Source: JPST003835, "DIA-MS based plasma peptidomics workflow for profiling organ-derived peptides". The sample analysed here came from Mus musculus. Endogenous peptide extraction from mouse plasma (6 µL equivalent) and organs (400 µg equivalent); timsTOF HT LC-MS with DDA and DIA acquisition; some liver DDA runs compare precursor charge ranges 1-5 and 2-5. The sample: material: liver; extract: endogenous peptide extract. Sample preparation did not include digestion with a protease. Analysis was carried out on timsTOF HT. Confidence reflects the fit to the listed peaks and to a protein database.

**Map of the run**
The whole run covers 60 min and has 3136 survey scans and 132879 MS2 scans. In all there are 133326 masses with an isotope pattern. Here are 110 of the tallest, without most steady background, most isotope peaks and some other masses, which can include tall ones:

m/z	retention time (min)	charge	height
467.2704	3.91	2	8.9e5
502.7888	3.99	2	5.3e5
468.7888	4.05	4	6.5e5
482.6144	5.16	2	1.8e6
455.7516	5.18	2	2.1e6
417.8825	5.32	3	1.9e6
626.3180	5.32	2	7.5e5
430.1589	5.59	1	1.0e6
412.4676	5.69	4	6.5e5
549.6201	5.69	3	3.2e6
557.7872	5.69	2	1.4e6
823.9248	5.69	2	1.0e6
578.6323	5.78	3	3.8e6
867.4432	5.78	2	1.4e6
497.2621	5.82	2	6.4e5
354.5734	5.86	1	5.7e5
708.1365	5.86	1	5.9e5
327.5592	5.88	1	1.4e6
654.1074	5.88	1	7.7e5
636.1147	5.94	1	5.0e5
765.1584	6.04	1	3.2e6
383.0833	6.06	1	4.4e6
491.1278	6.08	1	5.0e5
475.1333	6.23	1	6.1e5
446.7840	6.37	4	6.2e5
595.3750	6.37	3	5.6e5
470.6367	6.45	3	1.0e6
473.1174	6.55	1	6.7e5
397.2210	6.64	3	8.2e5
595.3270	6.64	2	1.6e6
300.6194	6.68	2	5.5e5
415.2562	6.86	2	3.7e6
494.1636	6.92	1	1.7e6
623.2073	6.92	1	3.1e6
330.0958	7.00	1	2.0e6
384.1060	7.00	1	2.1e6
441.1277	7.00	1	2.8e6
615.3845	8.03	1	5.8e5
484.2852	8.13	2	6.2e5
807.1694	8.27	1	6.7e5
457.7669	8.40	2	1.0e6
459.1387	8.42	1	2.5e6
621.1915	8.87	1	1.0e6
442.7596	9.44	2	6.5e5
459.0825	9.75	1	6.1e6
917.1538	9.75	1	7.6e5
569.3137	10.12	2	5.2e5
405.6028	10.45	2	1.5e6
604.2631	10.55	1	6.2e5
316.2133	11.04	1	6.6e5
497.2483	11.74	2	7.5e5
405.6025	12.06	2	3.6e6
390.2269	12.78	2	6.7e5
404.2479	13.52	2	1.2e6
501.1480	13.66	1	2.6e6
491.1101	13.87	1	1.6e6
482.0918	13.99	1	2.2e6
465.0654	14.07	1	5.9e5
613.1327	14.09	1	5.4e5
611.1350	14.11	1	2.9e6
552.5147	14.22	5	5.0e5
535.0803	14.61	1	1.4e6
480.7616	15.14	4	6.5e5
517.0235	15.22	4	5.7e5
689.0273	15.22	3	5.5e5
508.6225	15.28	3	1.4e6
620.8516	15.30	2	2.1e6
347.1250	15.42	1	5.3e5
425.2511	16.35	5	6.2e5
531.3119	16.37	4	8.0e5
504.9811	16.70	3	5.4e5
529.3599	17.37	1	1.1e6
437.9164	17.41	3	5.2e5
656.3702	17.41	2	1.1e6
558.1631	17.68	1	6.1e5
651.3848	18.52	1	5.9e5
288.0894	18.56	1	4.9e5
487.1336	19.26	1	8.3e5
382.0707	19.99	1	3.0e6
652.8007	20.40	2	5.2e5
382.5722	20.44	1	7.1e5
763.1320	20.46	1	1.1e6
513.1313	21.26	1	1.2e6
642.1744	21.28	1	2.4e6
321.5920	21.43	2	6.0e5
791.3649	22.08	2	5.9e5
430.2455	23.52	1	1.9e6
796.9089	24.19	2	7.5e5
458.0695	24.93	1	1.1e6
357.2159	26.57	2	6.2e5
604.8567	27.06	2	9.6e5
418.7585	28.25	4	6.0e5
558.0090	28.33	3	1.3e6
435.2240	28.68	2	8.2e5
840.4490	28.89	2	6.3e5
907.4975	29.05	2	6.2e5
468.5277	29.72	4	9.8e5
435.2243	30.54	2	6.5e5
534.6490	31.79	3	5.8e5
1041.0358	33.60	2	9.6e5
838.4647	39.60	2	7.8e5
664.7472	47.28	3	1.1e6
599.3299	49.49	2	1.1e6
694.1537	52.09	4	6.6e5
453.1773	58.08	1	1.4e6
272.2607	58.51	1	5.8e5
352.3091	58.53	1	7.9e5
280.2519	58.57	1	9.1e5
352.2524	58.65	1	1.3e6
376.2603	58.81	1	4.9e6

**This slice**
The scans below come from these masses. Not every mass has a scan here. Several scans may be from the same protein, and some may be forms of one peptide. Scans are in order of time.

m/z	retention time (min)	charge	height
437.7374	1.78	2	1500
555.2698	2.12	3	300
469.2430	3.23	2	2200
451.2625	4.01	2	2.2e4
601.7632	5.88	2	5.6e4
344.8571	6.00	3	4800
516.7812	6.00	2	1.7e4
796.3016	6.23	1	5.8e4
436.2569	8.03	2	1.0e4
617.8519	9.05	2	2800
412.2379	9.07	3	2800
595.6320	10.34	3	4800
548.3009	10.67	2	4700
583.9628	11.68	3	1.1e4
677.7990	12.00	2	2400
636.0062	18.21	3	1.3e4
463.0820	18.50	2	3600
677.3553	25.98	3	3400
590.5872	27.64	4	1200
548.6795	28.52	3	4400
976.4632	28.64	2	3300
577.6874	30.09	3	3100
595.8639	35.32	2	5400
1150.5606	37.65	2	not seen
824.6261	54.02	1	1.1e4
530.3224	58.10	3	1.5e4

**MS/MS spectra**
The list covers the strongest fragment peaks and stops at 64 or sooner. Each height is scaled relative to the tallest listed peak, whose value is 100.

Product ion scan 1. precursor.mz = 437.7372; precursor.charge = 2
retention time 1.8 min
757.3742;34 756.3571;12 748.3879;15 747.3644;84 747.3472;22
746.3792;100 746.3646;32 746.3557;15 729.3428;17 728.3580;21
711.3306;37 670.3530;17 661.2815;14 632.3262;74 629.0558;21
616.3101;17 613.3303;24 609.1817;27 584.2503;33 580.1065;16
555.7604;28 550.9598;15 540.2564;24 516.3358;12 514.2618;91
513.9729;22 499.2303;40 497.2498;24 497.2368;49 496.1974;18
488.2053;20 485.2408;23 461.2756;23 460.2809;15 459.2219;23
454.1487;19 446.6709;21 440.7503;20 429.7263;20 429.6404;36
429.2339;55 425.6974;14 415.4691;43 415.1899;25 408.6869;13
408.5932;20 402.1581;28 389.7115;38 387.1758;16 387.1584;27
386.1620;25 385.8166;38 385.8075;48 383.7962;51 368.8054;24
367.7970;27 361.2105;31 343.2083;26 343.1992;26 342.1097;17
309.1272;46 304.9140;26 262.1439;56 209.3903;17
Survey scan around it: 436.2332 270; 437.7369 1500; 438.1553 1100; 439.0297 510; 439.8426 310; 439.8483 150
Shortlist: {"KNGDVVDK": 0.99}
Source protein: Thioredoxin, mitochondrial (Txn2, P97493)
Fragment ions: 262.1439 (y(2) +DK), 361.2105 (y(3) +V), 460.2809 (y(4) +V), 632.3262 (y(6) +GD), 746.3646 (y(7) +N), 415.1899 (b(4)), 514.2618 (b(5) +V), 613.3303 (b(6) +V), 728.3580 (b(7) +D), 343.1992 (y(3)-18), 729.3428 (y(7)-17), 497.2368 (b(5)-17), 711.3306 (b(7)-17)

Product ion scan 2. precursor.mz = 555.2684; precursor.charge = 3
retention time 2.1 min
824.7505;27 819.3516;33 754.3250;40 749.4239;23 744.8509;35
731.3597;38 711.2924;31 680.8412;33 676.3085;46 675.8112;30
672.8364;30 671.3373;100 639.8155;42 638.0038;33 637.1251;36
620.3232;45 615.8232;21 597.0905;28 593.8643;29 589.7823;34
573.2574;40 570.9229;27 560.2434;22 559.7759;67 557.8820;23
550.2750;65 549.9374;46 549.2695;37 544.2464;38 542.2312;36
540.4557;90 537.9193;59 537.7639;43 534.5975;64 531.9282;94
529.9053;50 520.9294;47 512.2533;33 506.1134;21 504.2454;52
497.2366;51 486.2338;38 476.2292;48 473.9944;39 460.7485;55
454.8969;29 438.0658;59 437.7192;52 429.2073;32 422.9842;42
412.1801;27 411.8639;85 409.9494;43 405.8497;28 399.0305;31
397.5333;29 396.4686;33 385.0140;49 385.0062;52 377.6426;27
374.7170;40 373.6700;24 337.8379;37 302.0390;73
Shortlist: {"ANKDGSGDGNKKSVTEG": 0.90}
Source protein: ATP-dependent clpX-like chaperone, mitochondrial (Clpx, Q9JHS4)
Fragment ions: 620.3232 (y(6)), 374.7170 (y(7)^2+ +K), 589.7823 (y(12)^2+), 675.8112 (y(14)^2+ +DG), 429.2073 (b(4)), 486.2338 (b(5) +G), 573.2574 (b(6) +S), 537.7639 (y(11)-17^2+), 412.1801 (b(4)-17), 549.2695 (precursor-18^3+), 676.3085 (y(14)^2+ isotope)

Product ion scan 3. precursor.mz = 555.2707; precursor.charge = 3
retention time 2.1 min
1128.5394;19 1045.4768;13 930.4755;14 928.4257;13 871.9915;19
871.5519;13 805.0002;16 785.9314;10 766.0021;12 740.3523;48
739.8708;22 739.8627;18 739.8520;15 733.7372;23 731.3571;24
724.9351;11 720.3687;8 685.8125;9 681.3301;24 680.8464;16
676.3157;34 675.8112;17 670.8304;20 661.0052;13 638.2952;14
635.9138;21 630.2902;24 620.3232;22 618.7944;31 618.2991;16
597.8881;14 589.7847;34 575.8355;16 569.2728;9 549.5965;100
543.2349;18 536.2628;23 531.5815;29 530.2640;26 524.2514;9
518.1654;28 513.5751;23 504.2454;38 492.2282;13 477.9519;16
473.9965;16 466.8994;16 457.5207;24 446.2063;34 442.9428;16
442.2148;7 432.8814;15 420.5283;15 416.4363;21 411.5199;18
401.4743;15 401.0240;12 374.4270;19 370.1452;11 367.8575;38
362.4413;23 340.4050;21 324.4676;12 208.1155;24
The same precursor as scan 2 and at about the same time. Recurring here: that scan's y(6), y(12)^2+ and y(14)^2+.
Shortlist: {"ANKDGSGDGNKKSVTEG": 0.90}
Source protein: ATP-dependent clpX-like chaperone, mitochondrial (Clpx, Q9JHS4)
Fragment ions: 492.2282 (y(5)), 620.3232 (y(6) +K), 589.7847 (y(12)^2+), 618.2991 (y(13)^2+ +G), 675.8112 (y(14)^2+ +D), 739.8627 (y(15)^2+ +K), 630.2902 (b(7)), 731.3571 (y(15)-17^2+), 670.8304 (b(14)-18^2+), 549.5965 (precursor-17^3+)

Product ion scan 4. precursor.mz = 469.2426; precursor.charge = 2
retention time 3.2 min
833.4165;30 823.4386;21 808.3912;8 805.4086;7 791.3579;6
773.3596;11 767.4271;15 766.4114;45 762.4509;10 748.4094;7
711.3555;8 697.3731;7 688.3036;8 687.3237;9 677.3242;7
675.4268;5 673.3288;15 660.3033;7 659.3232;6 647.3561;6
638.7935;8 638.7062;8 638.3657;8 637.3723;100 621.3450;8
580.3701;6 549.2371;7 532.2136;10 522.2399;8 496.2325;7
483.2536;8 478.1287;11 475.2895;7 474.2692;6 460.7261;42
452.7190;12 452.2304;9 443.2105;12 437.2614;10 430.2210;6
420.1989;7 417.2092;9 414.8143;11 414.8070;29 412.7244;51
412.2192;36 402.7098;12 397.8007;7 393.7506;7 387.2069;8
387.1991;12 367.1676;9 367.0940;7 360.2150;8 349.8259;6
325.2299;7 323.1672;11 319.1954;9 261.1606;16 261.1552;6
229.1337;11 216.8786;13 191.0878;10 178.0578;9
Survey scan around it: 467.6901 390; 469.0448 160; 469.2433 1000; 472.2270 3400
Shortlist: {"NGEFTKNK": 0.99}
Source protein: Lathosterol oxidase (Sc5d, O88822)
Fragment ions: 261.1552 (y(2) +NK), 637.3723 (y(5) +FTK), 766.4114 (y(6) +E), 823.4386 (y(7) +G), 412.2192 (y(7)^2+), 549.2371 (b(5)), 677.3242 (b(6) +K), 791.3579 (b(7) +N), 748.4094 (y(6)-18), 805.4086 (y(7)-18), 532.2136 (b(5)-17), 659.3232 (b(6)-18), 660.3033 (b(6)-17), 773.3596 (b(7)-18), 460.7261 (precursor-17^2+)

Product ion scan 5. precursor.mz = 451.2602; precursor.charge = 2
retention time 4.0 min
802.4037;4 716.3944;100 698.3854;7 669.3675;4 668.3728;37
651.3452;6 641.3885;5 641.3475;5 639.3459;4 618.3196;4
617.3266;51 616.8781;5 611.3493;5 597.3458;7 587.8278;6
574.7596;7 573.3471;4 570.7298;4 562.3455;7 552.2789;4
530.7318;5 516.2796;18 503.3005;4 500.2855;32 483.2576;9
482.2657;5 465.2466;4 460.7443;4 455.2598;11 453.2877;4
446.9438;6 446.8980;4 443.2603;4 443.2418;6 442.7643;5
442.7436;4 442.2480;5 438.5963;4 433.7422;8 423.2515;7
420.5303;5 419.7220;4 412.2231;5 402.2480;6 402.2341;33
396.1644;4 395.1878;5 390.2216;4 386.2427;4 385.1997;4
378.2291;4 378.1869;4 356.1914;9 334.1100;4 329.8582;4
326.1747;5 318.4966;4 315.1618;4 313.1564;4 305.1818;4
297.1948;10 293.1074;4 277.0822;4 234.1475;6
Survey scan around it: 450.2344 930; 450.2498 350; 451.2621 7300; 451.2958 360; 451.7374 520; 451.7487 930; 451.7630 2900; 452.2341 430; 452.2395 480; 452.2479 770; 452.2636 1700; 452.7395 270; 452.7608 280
Shortlist: {"GKVTNPAKS": 0.99}
Source protein: Heparin cofactor 2 (Serpind1, P49182)
Fragment ions: 234.1475 (y(2) +KS), 305.1818 (y(3) +A), 402.2341 (y(4) +P), 516.2796 (y(5) +N), 617.3266 (y(6) +T), 716.3944 (y(7) +V), 386.2427 (b(4)), 500.2855 (b(5) +N), 597.3458 (b(6) +P), 668.3728 (b(7) +A), 698.3854 (y(7)-18), 482.2657 (b(5)-18), 483.2576 (b(5)-17), 651.3452 (b(7)-17), 326.1747 (b(7)-17^2+), 390.2216 (b(8)-17^2+), 442.2480 (precursor-18^2+), 442.7436 (precursor-17^2+), 297.1948 (int PAK), 412.2231 (int VTNP), 443.2603 (int KVTN)

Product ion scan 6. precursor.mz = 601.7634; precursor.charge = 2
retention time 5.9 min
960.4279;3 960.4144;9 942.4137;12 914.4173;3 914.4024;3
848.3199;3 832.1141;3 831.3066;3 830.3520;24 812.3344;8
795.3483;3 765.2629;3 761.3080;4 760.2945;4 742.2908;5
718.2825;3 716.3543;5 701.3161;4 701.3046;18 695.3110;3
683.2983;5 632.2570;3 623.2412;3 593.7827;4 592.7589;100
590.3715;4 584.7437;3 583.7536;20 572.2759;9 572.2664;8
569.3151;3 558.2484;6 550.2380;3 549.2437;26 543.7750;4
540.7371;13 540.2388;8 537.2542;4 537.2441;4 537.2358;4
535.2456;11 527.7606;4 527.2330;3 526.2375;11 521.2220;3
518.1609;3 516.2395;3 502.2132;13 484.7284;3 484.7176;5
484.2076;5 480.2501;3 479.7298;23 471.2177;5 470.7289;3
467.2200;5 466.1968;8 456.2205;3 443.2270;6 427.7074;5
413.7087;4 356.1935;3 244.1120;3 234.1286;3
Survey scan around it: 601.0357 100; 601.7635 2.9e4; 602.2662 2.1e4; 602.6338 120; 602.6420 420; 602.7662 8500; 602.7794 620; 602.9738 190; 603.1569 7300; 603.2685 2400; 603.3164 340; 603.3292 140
Shortlist: {"EDKEEESLHS": 0.99}
Source protein: Heat shock protein 75 kDa, mitochondrial (Trap1, Q9CQN1)
Fragment ions: 356.1935 (y(3) +LHS), 443.2270 (y(4) +S), 572.2664 (y(5) +E), 701.3046 (y(6) +E), 830.3520 (y(7) +E), 479.7298 (y(8)^2+ +K), 537.2441 (y(9)^2+ +D), 502.2132 (b(4)), 760.2945 (b(6) +EE), 960.4144 (b(8) +SL), 549.2437 (b(9)^2+ +H), 683.2983 (y(6)-18), 812.3344 (y(7)-18), 470.7289 (y(8)-18^2+), 471.2177 (y(8)-17^2+), 484.2076 (b(4)-18), 742.2908 (b(6)-18), 942.4137 (b(8)-18), 540.2388 (b(9)-18^2+), 540.7371 (b(9)-17^2+), 592.7589 (precursor-18^2+)

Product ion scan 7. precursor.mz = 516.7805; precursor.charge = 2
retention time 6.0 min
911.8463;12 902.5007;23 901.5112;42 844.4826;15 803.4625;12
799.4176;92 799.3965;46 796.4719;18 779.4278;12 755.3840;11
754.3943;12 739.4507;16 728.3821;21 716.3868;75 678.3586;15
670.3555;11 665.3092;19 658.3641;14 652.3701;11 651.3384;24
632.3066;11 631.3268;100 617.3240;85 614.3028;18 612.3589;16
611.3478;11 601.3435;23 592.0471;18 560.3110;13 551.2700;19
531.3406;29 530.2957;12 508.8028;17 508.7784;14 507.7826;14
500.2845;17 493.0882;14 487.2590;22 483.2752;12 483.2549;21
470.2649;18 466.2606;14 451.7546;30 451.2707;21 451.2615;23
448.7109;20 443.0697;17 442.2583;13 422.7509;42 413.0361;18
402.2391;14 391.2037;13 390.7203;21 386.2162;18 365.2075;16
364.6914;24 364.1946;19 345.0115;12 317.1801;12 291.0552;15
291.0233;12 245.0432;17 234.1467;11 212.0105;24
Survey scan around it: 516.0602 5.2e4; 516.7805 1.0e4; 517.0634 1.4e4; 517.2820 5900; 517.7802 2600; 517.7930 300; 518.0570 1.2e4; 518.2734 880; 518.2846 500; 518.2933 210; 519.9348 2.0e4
Compared with scan 5, the neutral mass is about 131.04 Da heavier. Shared peaks include scan 5's y(2), y(4), y(6) and y(7). Moved by the same mass: scan 5's b(5) to 631.3268 (b(6) here), b(6) to 728.3821 (b(7) here), b(7) to 799.4176 (b(8) here).
Shortlist: {"MGKVTNPAKS": 0.99}
Source protein: Heparin cofactor 2 (Serpind1, P49182)
Fragment ions: 234.1467 (y(2) +KS), 402.2391 (y(4) +PA), 617.3240 (y(6) +TN), 716.3868 (y(7) +V), 844.4826 (y(8) +K), 422.7509 (y(8)^2+), 901.5112 (y(9) +G), 451.2615 (y(9)^2+), 631.3268 (b(6)), 728.3821 (b(7) +P), 364.6914 (b(7)^2+), 799.4176 (b(8) +A), 442.2583 (y(9)-18^2+), 614.3028 (b(6)-17), 391.2037 (b(8)-18^2+), 507.7826 (precursor-18^2+)

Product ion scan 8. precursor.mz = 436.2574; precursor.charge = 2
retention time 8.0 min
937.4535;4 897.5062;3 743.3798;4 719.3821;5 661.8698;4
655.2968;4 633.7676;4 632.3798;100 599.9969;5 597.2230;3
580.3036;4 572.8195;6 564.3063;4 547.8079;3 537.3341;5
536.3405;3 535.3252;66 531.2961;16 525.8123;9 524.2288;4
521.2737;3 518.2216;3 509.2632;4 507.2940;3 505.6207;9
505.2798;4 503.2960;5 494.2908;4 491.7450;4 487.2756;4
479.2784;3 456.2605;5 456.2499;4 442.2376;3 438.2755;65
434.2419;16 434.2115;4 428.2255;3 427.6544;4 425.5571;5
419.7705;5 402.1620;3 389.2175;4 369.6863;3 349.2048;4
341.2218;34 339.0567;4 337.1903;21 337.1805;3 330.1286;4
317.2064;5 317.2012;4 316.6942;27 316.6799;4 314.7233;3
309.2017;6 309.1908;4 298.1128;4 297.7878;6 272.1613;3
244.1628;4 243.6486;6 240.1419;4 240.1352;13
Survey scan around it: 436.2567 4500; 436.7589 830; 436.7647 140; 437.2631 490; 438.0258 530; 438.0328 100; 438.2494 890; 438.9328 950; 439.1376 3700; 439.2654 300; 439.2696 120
Shortlist: {"(pyro)-QKPPPPPK": 0.99}
Source protein: ATP-dependent clpX-like chaperone, mitochondrial (Clpx, Q9JHS4)
Fragment ions: 244.1628 (y(2) +PK), 341.2218 (y(3) +P), 438.2755 (y(4) +P), 535.3252 (y(5) +P), 632.3798 (y(6) +P), 316.6942 (y(6)^2+), 240.1352 (b(2) +(pyro)-QK), 337.1903 (b(3) +P), 434.2419 (b(4) +P), 531.2961 (b(5) +P), 309.1908 (a(3)), 389.2175 (int PPPP)

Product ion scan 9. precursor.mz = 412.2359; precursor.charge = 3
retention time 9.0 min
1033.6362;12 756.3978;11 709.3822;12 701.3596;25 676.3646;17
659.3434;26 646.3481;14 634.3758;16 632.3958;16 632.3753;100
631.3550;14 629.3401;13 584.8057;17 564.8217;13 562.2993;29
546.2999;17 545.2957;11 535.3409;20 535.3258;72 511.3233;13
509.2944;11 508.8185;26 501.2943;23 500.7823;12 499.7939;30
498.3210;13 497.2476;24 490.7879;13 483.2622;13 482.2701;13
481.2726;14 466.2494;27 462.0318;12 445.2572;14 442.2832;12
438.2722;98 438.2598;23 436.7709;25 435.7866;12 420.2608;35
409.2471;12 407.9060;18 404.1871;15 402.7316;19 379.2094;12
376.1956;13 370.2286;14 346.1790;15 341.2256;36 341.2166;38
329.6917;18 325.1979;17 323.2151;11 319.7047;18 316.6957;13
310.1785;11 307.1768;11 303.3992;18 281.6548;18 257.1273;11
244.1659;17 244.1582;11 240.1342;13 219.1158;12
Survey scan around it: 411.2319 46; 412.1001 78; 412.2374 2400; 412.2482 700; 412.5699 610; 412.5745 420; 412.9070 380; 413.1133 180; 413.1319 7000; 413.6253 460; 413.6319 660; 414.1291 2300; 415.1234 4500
Relative to scan 8, the neutral mass is about 363.19 Da heavier. The peaks in common include scan 8's y(2), y(3), y(4), y(5), y(6) and y(6)^2+.
Shortlist: {"AFQQKPPPPPK": 0.99}
Source protein: ATP-dependent clpX-like chaperone, mitochondrial (Clpx, Q9JHS4)
Fragment ions: 244.1659 (y(2) +PK), 341.2166 (y(3) +P), 438.2722 (y(4) +P), 535.3258 (y(5) +P), 632.3753 (y(6) +P), 316.6957 (y(6)^2+), 219.1158 (b(2) +AF), 420.2608 (y(4)-18), 482.2701 (int QQKP)

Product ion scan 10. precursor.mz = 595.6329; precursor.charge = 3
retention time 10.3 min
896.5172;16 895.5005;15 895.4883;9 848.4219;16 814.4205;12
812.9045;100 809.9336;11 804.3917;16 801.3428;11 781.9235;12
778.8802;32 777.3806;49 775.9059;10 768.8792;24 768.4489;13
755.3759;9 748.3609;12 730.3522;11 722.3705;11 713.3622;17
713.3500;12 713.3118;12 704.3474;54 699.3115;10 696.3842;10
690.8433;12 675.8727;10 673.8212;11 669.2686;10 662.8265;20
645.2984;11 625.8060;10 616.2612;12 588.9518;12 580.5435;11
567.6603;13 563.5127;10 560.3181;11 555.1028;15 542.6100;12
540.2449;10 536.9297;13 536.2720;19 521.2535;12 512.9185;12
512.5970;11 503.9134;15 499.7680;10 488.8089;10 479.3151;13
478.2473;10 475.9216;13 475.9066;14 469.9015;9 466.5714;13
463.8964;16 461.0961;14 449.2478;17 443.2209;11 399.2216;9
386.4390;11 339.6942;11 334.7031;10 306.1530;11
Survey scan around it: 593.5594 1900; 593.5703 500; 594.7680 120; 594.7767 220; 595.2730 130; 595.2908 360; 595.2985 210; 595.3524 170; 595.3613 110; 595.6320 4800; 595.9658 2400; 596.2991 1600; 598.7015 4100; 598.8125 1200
Shortlist: {"KHQSTITVNEEGTQAAA": 0.90}
Source protein: Heparin cofactor 2 (Serpind1, P49182)
Fragment ions: 895.5005 (b(8)), 662.8265 (b(12)^2+), 713.3500 (b(13)^2+ +T), 777.3806 (b(14)^2+ +Q), 812.9045 (b(15)^2+ +A), 848.4219 (b(16)^2+ +A), 443.2209 (y(5)-18), 625.8060 (b(11)-17^2+), 704.3474 (b(13)-18^2+), 768.8792 (b(14)-17^2+), 804.3917 (b(15)-17^2+)

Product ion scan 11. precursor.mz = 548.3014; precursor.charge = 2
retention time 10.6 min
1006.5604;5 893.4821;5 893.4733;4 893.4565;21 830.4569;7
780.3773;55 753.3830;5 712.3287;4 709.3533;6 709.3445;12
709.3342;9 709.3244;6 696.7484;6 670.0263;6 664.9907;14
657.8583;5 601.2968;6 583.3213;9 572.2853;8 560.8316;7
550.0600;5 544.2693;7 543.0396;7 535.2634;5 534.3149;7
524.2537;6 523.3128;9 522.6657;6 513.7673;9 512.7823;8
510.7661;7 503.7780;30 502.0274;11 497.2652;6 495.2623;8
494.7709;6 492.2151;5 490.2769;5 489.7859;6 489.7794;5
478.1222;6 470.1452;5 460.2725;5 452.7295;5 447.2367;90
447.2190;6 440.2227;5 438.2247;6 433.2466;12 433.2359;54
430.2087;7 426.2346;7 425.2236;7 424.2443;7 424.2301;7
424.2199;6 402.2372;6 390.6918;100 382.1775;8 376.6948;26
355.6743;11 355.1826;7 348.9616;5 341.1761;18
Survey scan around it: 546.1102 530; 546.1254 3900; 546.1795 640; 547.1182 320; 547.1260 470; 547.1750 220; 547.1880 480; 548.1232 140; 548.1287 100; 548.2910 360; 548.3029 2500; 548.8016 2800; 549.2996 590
Shortlist: {"GQTREHALLA": 0.95}
Source protein: Elongation factor 1-alpha 1 (Eef1a1, P10126) (or a close relative)
Fragment ions: 572.2853 (b(5)), 709.3342 (b(6) +H), 780.3773 (b(7) +A), 390.6918 (b(7)^2+), 893.4565 (b(8) +L), 447.2367 (b(8)^2+), 1006.5604 (b(9) +L), 503.7780 (b(9)^2+), 893.4821 (y(8)-17), 425.2236 (b(4)-18), 382.1775 (b(7)-17^2+), 438.2247 (b(8)-18^2+), 494.7709 (b(9)-18^2+), 495.2623 (b(9)-17^2+)

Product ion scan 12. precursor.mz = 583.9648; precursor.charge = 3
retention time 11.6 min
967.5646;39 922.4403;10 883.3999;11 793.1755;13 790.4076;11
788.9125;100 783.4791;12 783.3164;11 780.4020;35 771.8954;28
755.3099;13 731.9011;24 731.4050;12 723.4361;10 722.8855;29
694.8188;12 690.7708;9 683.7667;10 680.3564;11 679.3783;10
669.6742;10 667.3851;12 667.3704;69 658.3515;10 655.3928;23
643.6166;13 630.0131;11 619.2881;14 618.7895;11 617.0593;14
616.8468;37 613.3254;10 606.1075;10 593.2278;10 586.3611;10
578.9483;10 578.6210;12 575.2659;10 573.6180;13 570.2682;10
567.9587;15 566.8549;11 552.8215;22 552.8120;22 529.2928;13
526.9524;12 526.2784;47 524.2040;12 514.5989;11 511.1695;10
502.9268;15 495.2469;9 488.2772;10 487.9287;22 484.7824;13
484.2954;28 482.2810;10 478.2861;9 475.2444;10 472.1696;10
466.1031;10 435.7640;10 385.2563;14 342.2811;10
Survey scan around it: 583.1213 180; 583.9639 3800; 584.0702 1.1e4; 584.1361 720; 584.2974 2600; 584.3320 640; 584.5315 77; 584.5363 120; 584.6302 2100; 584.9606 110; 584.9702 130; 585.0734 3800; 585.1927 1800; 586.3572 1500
Shortlist: {"(ac)-MDQTQHPSKAAQPLR": 0.99}
Source protein: Solute carrier organic anion transporter family member 1B2 (Slco1b2, Q9JJL3)
Fragment ions: 385.2563 (y(3) +PLR), 655.3928 (y(6) +AAQ), 783.4791 (y(7) +K), 435.7640 (y(8)^2+ +S), 967.5646 (y(9) +P), 484.2954 (y(9)^2+), 552.8215 (y(10)^2+ +H), 616.8468 (y(11)^2+ +Q), 667.3704 (y(12)^2+ +T), 731.4050 (y(13)^2+ +Q), 788.9125 (y(14)^2+ +D), 526.2784 (y(14)^3+), 783.3164 (b(6)), 619.2881 (b(11)^2+), 722.8855 (y(13)-17^2+), 780.4020 (y(14)-17^2+)

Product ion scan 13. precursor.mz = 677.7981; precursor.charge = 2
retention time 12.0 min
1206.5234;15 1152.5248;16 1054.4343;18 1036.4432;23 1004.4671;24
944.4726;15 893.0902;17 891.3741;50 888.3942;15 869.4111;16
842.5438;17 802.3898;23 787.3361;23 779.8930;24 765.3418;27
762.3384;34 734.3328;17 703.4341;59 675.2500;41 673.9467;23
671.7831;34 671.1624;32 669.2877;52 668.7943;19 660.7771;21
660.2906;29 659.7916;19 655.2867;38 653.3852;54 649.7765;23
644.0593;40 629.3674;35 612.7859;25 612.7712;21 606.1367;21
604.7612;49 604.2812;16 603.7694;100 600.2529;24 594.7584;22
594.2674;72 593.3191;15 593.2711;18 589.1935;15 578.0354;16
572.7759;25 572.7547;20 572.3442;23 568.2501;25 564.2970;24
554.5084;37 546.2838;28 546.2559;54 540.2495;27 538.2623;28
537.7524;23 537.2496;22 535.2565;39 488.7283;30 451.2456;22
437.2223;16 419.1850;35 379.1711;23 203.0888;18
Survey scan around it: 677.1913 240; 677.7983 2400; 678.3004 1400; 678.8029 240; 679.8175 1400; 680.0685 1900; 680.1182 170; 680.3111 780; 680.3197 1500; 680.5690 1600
Shortlist: {"AMVEHGHELSNM": 0.99}
Source protein: Phospholipase ABHD3 (Abhd3, Q91ZH7)
Fragment ions: 593.2711 (y(5)), 787.3361 (y(7) +GH), 1152.5248 (y(10) +VEH), 203.0888 (b(2) +AM), 568.2501 (b(5) +VEH), 762.3384 (b(7) +GH), 891.3741 (b(8) +E), 1004.4671 (b(9) +L), 546.2559 (b(10)^2+ +S), 537.2496 (b(10)-18^2+), 594.2674 (b(11)-18^2+), 594.7584 (b(11)-17^2+), 668.7943 (precursor-18^2+), 669.2877 (precursor-17^2+), 537.7524 (b(10)-18^2+ isotope)

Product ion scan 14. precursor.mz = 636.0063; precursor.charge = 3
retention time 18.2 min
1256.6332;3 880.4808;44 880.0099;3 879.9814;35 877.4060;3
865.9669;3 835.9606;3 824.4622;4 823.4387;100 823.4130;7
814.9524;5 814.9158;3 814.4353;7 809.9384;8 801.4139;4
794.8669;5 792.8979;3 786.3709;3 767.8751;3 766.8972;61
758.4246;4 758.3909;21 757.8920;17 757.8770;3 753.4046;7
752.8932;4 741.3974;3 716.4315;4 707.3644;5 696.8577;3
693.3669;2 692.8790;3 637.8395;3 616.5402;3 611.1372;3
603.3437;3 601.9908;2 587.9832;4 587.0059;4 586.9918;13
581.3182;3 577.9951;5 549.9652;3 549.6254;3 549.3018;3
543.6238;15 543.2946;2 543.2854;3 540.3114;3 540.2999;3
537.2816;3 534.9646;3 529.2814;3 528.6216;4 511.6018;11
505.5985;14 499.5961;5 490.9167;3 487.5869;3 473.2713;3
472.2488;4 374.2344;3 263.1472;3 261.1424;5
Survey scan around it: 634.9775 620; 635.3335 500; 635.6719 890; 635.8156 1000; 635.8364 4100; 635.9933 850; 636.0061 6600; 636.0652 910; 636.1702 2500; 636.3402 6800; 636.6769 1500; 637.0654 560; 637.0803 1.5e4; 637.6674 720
Shortlist: {"GWKVTRKDGSASGTTLLE": 0.60, "anything else": 0.40}
Source protein: Elongation factor 1-alpha 1 (Eef1a1, P10126), if the peptide is right
Fragment ions: 261.1424 (y(2) +LE), 766.8972 (b(15)^2+), 823.4387 (b(16)^2+ +L), 879.9814 (b(17)^2+ +L), 549.3018 (b(10)-18^2+), 1256.6332 (b(12)-17), 707.3644 (b(14)-18^2+), 757.8920 (b(15)-18^2+), 758.3909 (b(15)-17^2+), 814.4353 (b(16)-18^2+), 880.4808 (b(17)^2+ isotope)

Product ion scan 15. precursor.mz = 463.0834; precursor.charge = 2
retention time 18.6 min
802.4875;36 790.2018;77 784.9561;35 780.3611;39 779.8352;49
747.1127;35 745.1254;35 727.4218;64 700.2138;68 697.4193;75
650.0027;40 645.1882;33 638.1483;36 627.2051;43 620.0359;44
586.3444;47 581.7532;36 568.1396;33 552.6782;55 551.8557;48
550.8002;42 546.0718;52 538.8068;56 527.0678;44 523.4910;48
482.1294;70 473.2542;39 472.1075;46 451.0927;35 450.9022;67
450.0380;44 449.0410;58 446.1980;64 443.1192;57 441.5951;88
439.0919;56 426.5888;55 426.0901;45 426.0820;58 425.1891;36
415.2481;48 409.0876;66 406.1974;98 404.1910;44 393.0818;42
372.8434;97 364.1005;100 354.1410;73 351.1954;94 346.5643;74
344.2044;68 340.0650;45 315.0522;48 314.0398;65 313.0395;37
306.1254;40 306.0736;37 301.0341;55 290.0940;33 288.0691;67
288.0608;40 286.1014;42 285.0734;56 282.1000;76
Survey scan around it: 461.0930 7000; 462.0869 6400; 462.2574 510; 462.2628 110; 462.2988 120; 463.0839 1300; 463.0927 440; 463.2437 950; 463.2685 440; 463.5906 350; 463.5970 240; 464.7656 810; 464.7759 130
Shortlist: not identified

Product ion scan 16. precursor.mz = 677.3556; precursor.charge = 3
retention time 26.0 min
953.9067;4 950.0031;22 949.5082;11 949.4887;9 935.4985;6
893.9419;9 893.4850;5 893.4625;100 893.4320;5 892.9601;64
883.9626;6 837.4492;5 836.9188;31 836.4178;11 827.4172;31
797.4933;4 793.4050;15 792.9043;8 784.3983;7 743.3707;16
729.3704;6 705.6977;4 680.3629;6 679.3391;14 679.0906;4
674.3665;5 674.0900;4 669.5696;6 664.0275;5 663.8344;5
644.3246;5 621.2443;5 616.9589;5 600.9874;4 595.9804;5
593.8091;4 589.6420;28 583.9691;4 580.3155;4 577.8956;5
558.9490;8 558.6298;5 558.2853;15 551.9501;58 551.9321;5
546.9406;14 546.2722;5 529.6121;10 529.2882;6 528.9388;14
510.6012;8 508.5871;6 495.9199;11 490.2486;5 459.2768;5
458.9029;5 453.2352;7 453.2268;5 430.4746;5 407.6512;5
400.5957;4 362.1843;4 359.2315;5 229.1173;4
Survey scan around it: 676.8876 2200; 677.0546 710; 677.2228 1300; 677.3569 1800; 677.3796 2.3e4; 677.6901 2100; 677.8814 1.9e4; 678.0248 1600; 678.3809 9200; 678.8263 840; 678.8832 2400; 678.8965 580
Shortlist: {"RNFEALNARGGGNQVSLLN": 0.90}
Source protein: Chromodomain-helicase-DNA-binding protein 4 (Chd4, Q6PDQ2)
Fragment ions: 359.2315 (y(3) +LLN), 593.8091 (b(11)^2+), 679.3391 (b(13)^2+ +GN), 743.3707 (b(14)^2+ +Q), 792.9043 (b(15)^2+ +V), 836.4178 (b(16)^2+ +S), 892.9601 (b(17)^2+ +L), 949.5082 (b(18)^2+ +L), 229.1173 (y(2)-17), 827.4172 (b(7)-18), 784.3983 (b(15)-17^2+), 883.9626 (b(17)-18^2+), 893.4625 (b(17)^2+ isotope), 950.0031 (b(18)^2+ isotope)

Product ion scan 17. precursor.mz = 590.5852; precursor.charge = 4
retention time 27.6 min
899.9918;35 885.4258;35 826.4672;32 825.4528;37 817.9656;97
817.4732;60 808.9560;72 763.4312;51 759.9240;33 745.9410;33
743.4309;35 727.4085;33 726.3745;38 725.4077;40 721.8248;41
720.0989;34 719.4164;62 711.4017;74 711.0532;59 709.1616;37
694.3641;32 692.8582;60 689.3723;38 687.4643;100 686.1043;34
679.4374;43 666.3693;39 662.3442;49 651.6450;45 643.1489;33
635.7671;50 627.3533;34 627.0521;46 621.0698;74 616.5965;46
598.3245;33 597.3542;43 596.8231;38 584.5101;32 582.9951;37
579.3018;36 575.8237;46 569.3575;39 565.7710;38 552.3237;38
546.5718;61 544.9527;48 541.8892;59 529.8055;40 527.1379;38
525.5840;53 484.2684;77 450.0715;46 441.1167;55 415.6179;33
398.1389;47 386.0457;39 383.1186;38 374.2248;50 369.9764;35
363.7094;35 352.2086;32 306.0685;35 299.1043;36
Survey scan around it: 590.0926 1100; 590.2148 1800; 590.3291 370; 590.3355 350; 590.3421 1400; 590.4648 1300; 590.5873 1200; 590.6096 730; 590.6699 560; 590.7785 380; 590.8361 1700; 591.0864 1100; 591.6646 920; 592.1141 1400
Shortlist: {"RVGGNIEVLGFNARQRKAFLN": 0.90}
Source protein: Chromodomain-helicase-DNA-binding protein 4 (Chd4, Q6PDQ2) (or a close relative)
Fragment ions: 552.3237 (y(9)^2+), 711.4017 (y(12)^2+ +GFN), 817.4732 (y(14)^2+ +VL), 484.2684 (b(5)), 597.3542 (b(6) +I), 825.4528 (b(8) +EV), 808.9560 (y(14)-17^2+), 352.2086 (b(4)-18), 569.3575 (a(6))

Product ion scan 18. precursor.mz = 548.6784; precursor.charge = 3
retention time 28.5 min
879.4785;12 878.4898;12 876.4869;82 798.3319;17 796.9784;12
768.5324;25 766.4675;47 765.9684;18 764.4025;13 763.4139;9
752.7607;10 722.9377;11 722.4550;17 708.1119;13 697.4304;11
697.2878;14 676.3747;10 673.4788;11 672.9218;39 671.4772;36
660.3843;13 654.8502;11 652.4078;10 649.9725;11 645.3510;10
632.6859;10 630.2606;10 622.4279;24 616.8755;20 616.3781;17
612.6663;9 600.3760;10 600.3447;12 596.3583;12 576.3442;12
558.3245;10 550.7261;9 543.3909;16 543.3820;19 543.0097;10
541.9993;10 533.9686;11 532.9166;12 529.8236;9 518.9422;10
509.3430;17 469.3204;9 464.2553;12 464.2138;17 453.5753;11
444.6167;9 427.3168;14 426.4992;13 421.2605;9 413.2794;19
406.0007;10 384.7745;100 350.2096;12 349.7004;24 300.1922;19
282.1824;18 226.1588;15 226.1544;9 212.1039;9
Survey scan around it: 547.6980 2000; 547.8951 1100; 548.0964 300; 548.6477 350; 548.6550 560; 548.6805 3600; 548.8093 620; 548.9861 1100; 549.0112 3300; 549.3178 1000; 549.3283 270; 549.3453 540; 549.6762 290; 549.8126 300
Shortlist: {"LSVLYKGDPKAVLLK": 0.99}
Source protein: Synaptobrevin homolog YKT6 (Ykt6, Q9CQW1)
Fragment ions: 543.3909 (y(5)), 671.4772 (y(6) +K), 768.5324 (y(7) +P), 384.7745 (y(7)^2+), 616.3781 (y(11)^2+), 672.9218 (y(12)^2+ +L), 722.4550 (y(13)^2+ +V), 765.9684 (y(14)^2+ +S), 300.1922 (b(3) +LSV), 413.2794 (b(4) +L), 576.3442 (b(5) +Y), 876.4869 (b(8) +KGD), 282.1824 (b(3)-18), 558.3245 (b(5)-18), 543.0097 (precursor-17^3+), 226.1544 (int PK), 464.2138 (int YKGD), 616.8755 (y(11)^2+ isotope)

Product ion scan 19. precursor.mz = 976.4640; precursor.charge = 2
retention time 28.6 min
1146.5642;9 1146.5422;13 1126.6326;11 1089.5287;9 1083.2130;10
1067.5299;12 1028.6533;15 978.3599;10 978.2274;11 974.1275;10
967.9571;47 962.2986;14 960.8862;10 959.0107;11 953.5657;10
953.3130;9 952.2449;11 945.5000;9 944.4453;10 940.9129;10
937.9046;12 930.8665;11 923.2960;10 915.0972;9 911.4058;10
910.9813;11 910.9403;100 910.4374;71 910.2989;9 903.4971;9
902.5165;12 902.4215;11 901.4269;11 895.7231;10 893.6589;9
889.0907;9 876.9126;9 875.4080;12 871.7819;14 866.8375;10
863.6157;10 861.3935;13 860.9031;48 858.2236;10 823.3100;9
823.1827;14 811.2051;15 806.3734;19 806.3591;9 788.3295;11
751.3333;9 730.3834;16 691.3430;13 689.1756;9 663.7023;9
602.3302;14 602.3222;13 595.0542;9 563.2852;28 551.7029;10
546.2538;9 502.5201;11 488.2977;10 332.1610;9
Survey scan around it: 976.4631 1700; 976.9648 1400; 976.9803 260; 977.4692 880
Shortlist: {"TTFNVQDGPDFQDRVVN": 0.99}
Source protein: Thioredoxin, mitochondrial (Txn2, P97493)
Fragment ions: 602.3222 (y(5)), 730.3834 (y(6) +Q), 1089.5287 (y(9) +PDF), 1146.5642 (y(10) +G), 875.4080 (y(15)^2+), 563.2852 (b(5)), 691.3430 (b(6) +Q), 806.3734 (b(7) +D), 860.9031 (b(15)^2+), 910.4374 (b(16)^2+ +V), 332.1610 (b(3)-18), 546.2538 (b(5)-17), 901.4269 (b(16)-18^2+), 967.9571 (precursor-17^2+), 910.9403 (b(16)^2+ isotope)

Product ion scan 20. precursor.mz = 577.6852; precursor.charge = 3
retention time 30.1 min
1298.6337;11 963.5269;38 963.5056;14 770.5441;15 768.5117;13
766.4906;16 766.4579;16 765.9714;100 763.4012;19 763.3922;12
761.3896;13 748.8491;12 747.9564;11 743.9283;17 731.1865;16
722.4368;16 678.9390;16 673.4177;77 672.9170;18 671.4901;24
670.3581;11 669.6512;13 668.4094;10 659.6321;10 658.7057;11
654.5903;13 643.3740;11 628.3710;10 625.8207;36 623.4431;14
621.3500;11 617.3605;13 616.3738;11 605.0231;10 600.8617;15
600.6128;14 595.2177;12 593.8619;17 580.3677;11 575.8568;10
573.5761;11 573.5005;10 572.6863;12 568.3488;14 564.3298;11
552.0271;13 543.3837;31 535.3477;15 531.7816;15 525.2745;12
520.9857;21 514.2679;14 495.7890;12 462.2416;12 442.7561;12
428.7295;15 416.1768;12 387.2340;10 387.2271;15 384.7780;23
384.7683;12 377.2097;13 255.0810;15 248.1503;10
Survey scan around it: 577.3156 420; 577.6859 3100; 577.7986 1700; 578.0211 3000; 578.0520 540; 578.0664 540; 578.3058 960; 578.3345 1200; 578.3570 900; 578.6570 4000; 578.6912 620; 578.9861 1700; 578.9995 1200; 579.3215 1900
Compared with scan 18, the neutral mass is about 87.02 Da heavier. Recurring here: that scan's y(5), y(6), y(7)^2+, y(11)^2+, y(12)^2+ and y(14)^2+. Shifted by that mass: scan 18's b(8) to 963.5056 (b(9) here).
Shortlist: {"SLSVLYKGDPKAVLLK": 0.90}
Source protein: Synaptobrevin homolog YKT6 (Ykt6, Q9CQW1)
Fragment ions: 543.3837 (y(5)), 671.4901 (y(6) +K), 384.7683 (y(7)^2+ +P), 616.3738 (y(11)^2+), 672.9170 (y(12)^2+ +L), 722.4368 (y(13)^2+ +V), 765.9714 (y(14)^2+ +S), 387.2271 (b(4)), 963.5056 (b(9)), 387.2340 (b(7)-18^2+), 621.3500 (b(12)-18^2+)

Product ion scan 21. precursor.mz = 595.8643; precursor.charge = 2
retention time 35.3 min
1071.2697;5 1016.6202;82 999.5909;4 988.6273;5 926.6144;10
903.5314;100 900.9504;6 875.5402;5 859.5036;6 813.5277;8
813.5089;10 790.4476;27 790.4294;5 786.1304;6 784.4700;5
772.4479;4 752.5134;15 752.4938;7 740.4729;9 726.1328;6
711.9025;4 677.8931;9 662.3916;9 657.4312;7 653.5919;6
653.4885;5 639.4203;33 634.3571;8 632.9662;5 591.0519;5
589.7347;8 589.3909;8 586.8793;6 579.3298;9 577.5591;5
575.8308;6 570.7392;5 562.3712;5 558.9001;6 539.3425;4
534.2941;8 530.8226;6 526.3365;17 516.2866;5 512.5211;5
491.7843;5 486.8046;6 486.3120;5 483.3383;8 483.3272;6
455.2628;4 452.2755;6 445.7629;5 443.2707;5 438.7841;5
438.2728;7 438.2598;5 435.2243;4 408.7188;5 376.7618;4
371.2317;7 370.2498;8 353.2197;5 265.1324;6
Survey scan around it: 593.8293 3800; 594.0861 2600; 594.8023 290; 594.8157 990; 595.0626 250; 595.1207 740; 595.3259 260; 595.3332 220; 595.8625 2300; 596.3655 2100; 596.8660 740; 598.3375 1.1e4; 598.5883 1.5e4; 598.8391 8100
Shortlist: {"YTLGVKQLIVG": 0.99}
Source protein: Elongation factor 1-alpha 1 (Eef1a1, P10126) (or a close relative)
Fragment ions: 657.4312 (y(6)), 813.5277 (y(8) +GV), 926.6144 (y(9) +L), 435.2243 (b(4)), 534.2941 (b(5) +V), 662.3916 (b(6) +K), 790.4476 (b(7) +Q), 903.5314 (b(8) +L), 452.2755 (b(8)^2+), 1016.6202 (b(9) +I), 516.2866 (b(5)-18), 772.4479 (b(7)-18), 443.2707 (b(8)-18^2+), 999.5909 (b(9)-17), 875.5402 (a(8)), 988.6273 (a(9)), 370.2498 (int KQL), 371.2317 (int TLGV)

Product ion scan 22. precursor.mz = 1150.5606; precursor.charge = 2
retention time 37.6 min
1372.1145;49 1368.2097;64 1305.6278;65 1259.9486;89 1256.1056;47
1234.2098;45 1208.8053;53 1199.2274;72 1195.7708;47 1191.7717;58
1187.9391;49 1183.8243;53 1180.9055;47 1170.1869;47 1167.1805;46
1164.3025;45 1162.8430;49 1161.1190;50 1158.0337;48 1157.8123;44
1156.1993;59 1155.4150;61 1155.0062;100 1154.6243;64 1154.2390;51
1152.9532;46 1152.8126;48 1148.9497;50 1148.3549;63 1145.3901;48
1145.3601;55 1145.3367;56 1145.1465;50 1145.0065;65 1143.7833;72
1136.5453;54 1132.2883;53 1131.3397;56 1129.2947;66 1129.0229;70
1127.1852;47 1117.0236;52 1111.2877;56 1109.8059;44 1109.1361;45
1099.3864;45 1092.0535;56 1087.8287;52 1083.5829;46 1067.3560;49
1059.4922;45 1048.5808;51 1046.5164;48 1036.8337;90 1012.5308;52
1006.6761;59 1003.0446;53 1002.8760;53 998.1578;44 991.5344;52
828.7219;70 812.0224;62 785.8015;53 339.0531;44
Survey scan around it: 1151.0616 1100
Shortlist: no confident match

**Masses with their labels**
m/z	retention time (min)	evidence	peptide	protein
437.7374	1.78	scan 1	KNGDVVDK	Txn2
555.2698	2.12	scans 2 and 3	ANKDGSGDGNKKSVTEG	Clpx
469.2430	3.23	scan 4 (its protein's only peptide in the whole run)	NGEFTKNK	Sc5d (rests on one peptide)
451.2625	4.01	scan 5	GKVTNPAKS	Serpind1
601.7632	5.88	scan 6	EDKEEESLHS	Trap1
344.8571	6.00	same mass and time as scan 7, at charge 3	MGKVTNPAKS	Serpind1
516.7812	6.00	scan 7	MGKVTNPAKS	Serpind1
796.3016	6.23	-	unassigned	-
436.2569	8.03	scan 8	(pyro)-QKPPPPPK	Clpx
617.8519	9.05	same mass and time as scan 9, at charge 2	AFQQKPPPPPK	Clpx
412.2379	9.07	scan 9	AFQQKPPPPPK	Clpx
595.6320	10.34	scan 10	KHQSTITVNEEGTQAAA	Serpind1
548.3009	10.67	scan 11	GQTREHALLA	Eef1a1 (or a close relative)
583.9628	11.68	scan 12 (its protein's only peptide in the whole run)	(ac)-MDQTQHPSKAAQPLR	Slco1b2 (rests on one peptide)
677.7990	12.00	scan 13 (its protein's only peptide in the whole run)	AMVEHGHELSNM	Abhd3 (rests on one peptide)
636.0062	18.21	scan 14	GWKVTRKDGSASGTTLLE (uncertain)	Eef1a1, if the peptide is right
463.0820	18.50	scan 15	unassigned	-
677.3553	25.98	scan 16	RNFEALNARGGGNQVSLLN	Chd4
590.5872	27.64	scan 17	RVGGNIEVLGFNARQRKAFLN	Chd4 (or a close relative)
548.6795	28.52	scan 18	LSVLYKGDPKAVLLK	Ykt6
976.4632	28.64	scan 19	TTFNVQDGPDFQDRVVN	Txn2
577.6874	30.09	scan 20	SLSVLYKGDPKAVLLK	Ykt6
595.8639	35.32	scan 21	YTLGVKQLIVG	Eef1a1 (or a close relative)
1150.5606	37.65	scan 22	unassigned	-
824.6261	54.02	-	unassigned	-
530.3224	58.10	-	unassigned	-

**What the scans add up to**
- Scans 1 and 19: 2 peptides of Thioredoxin, mitochondrial (Txn2, P97493). These scans cover residues 60-76 and 140-147 of its 166 residues.
- Scans 2, 3, 8 and 9: 3 peptides of ATP-dependent clpX-like chaperone, mitochondrial (Clpx, Q9JHS4). These scans cover residues 71-87 and 161-171 of its 634 residues.
- Scans 5, 7 and 10: 3 peptides of Heparin cofactor 2 (Serpind1, P49182). These scans cover residues 417-433 and 469-478 of its 478 residues.
- Scans 11 and 21: 2 peptides of Elongation factor 1-alpha 1 (Eef1a1, P10126). These scans cover residues 131-151 of its 462 residues. Each could also come from a close relative. Scan 14 may belong here too.
- Scans 16 and 17: 2 peptides of Chromodomain-helicase-DNA-binding protein 4 (Chd4, Q6PDQ2). These scans cover residues 985-1003 and 1399-1419 of its 1915 residues. 1 of the peptides could also come from a close relative.
- Scans 18 and 20: 2 peptides of Synaptobrevin homolog YKT6 (Ykt6, Q9CQW1). These scans cover residues 5-20 of its 198 residues.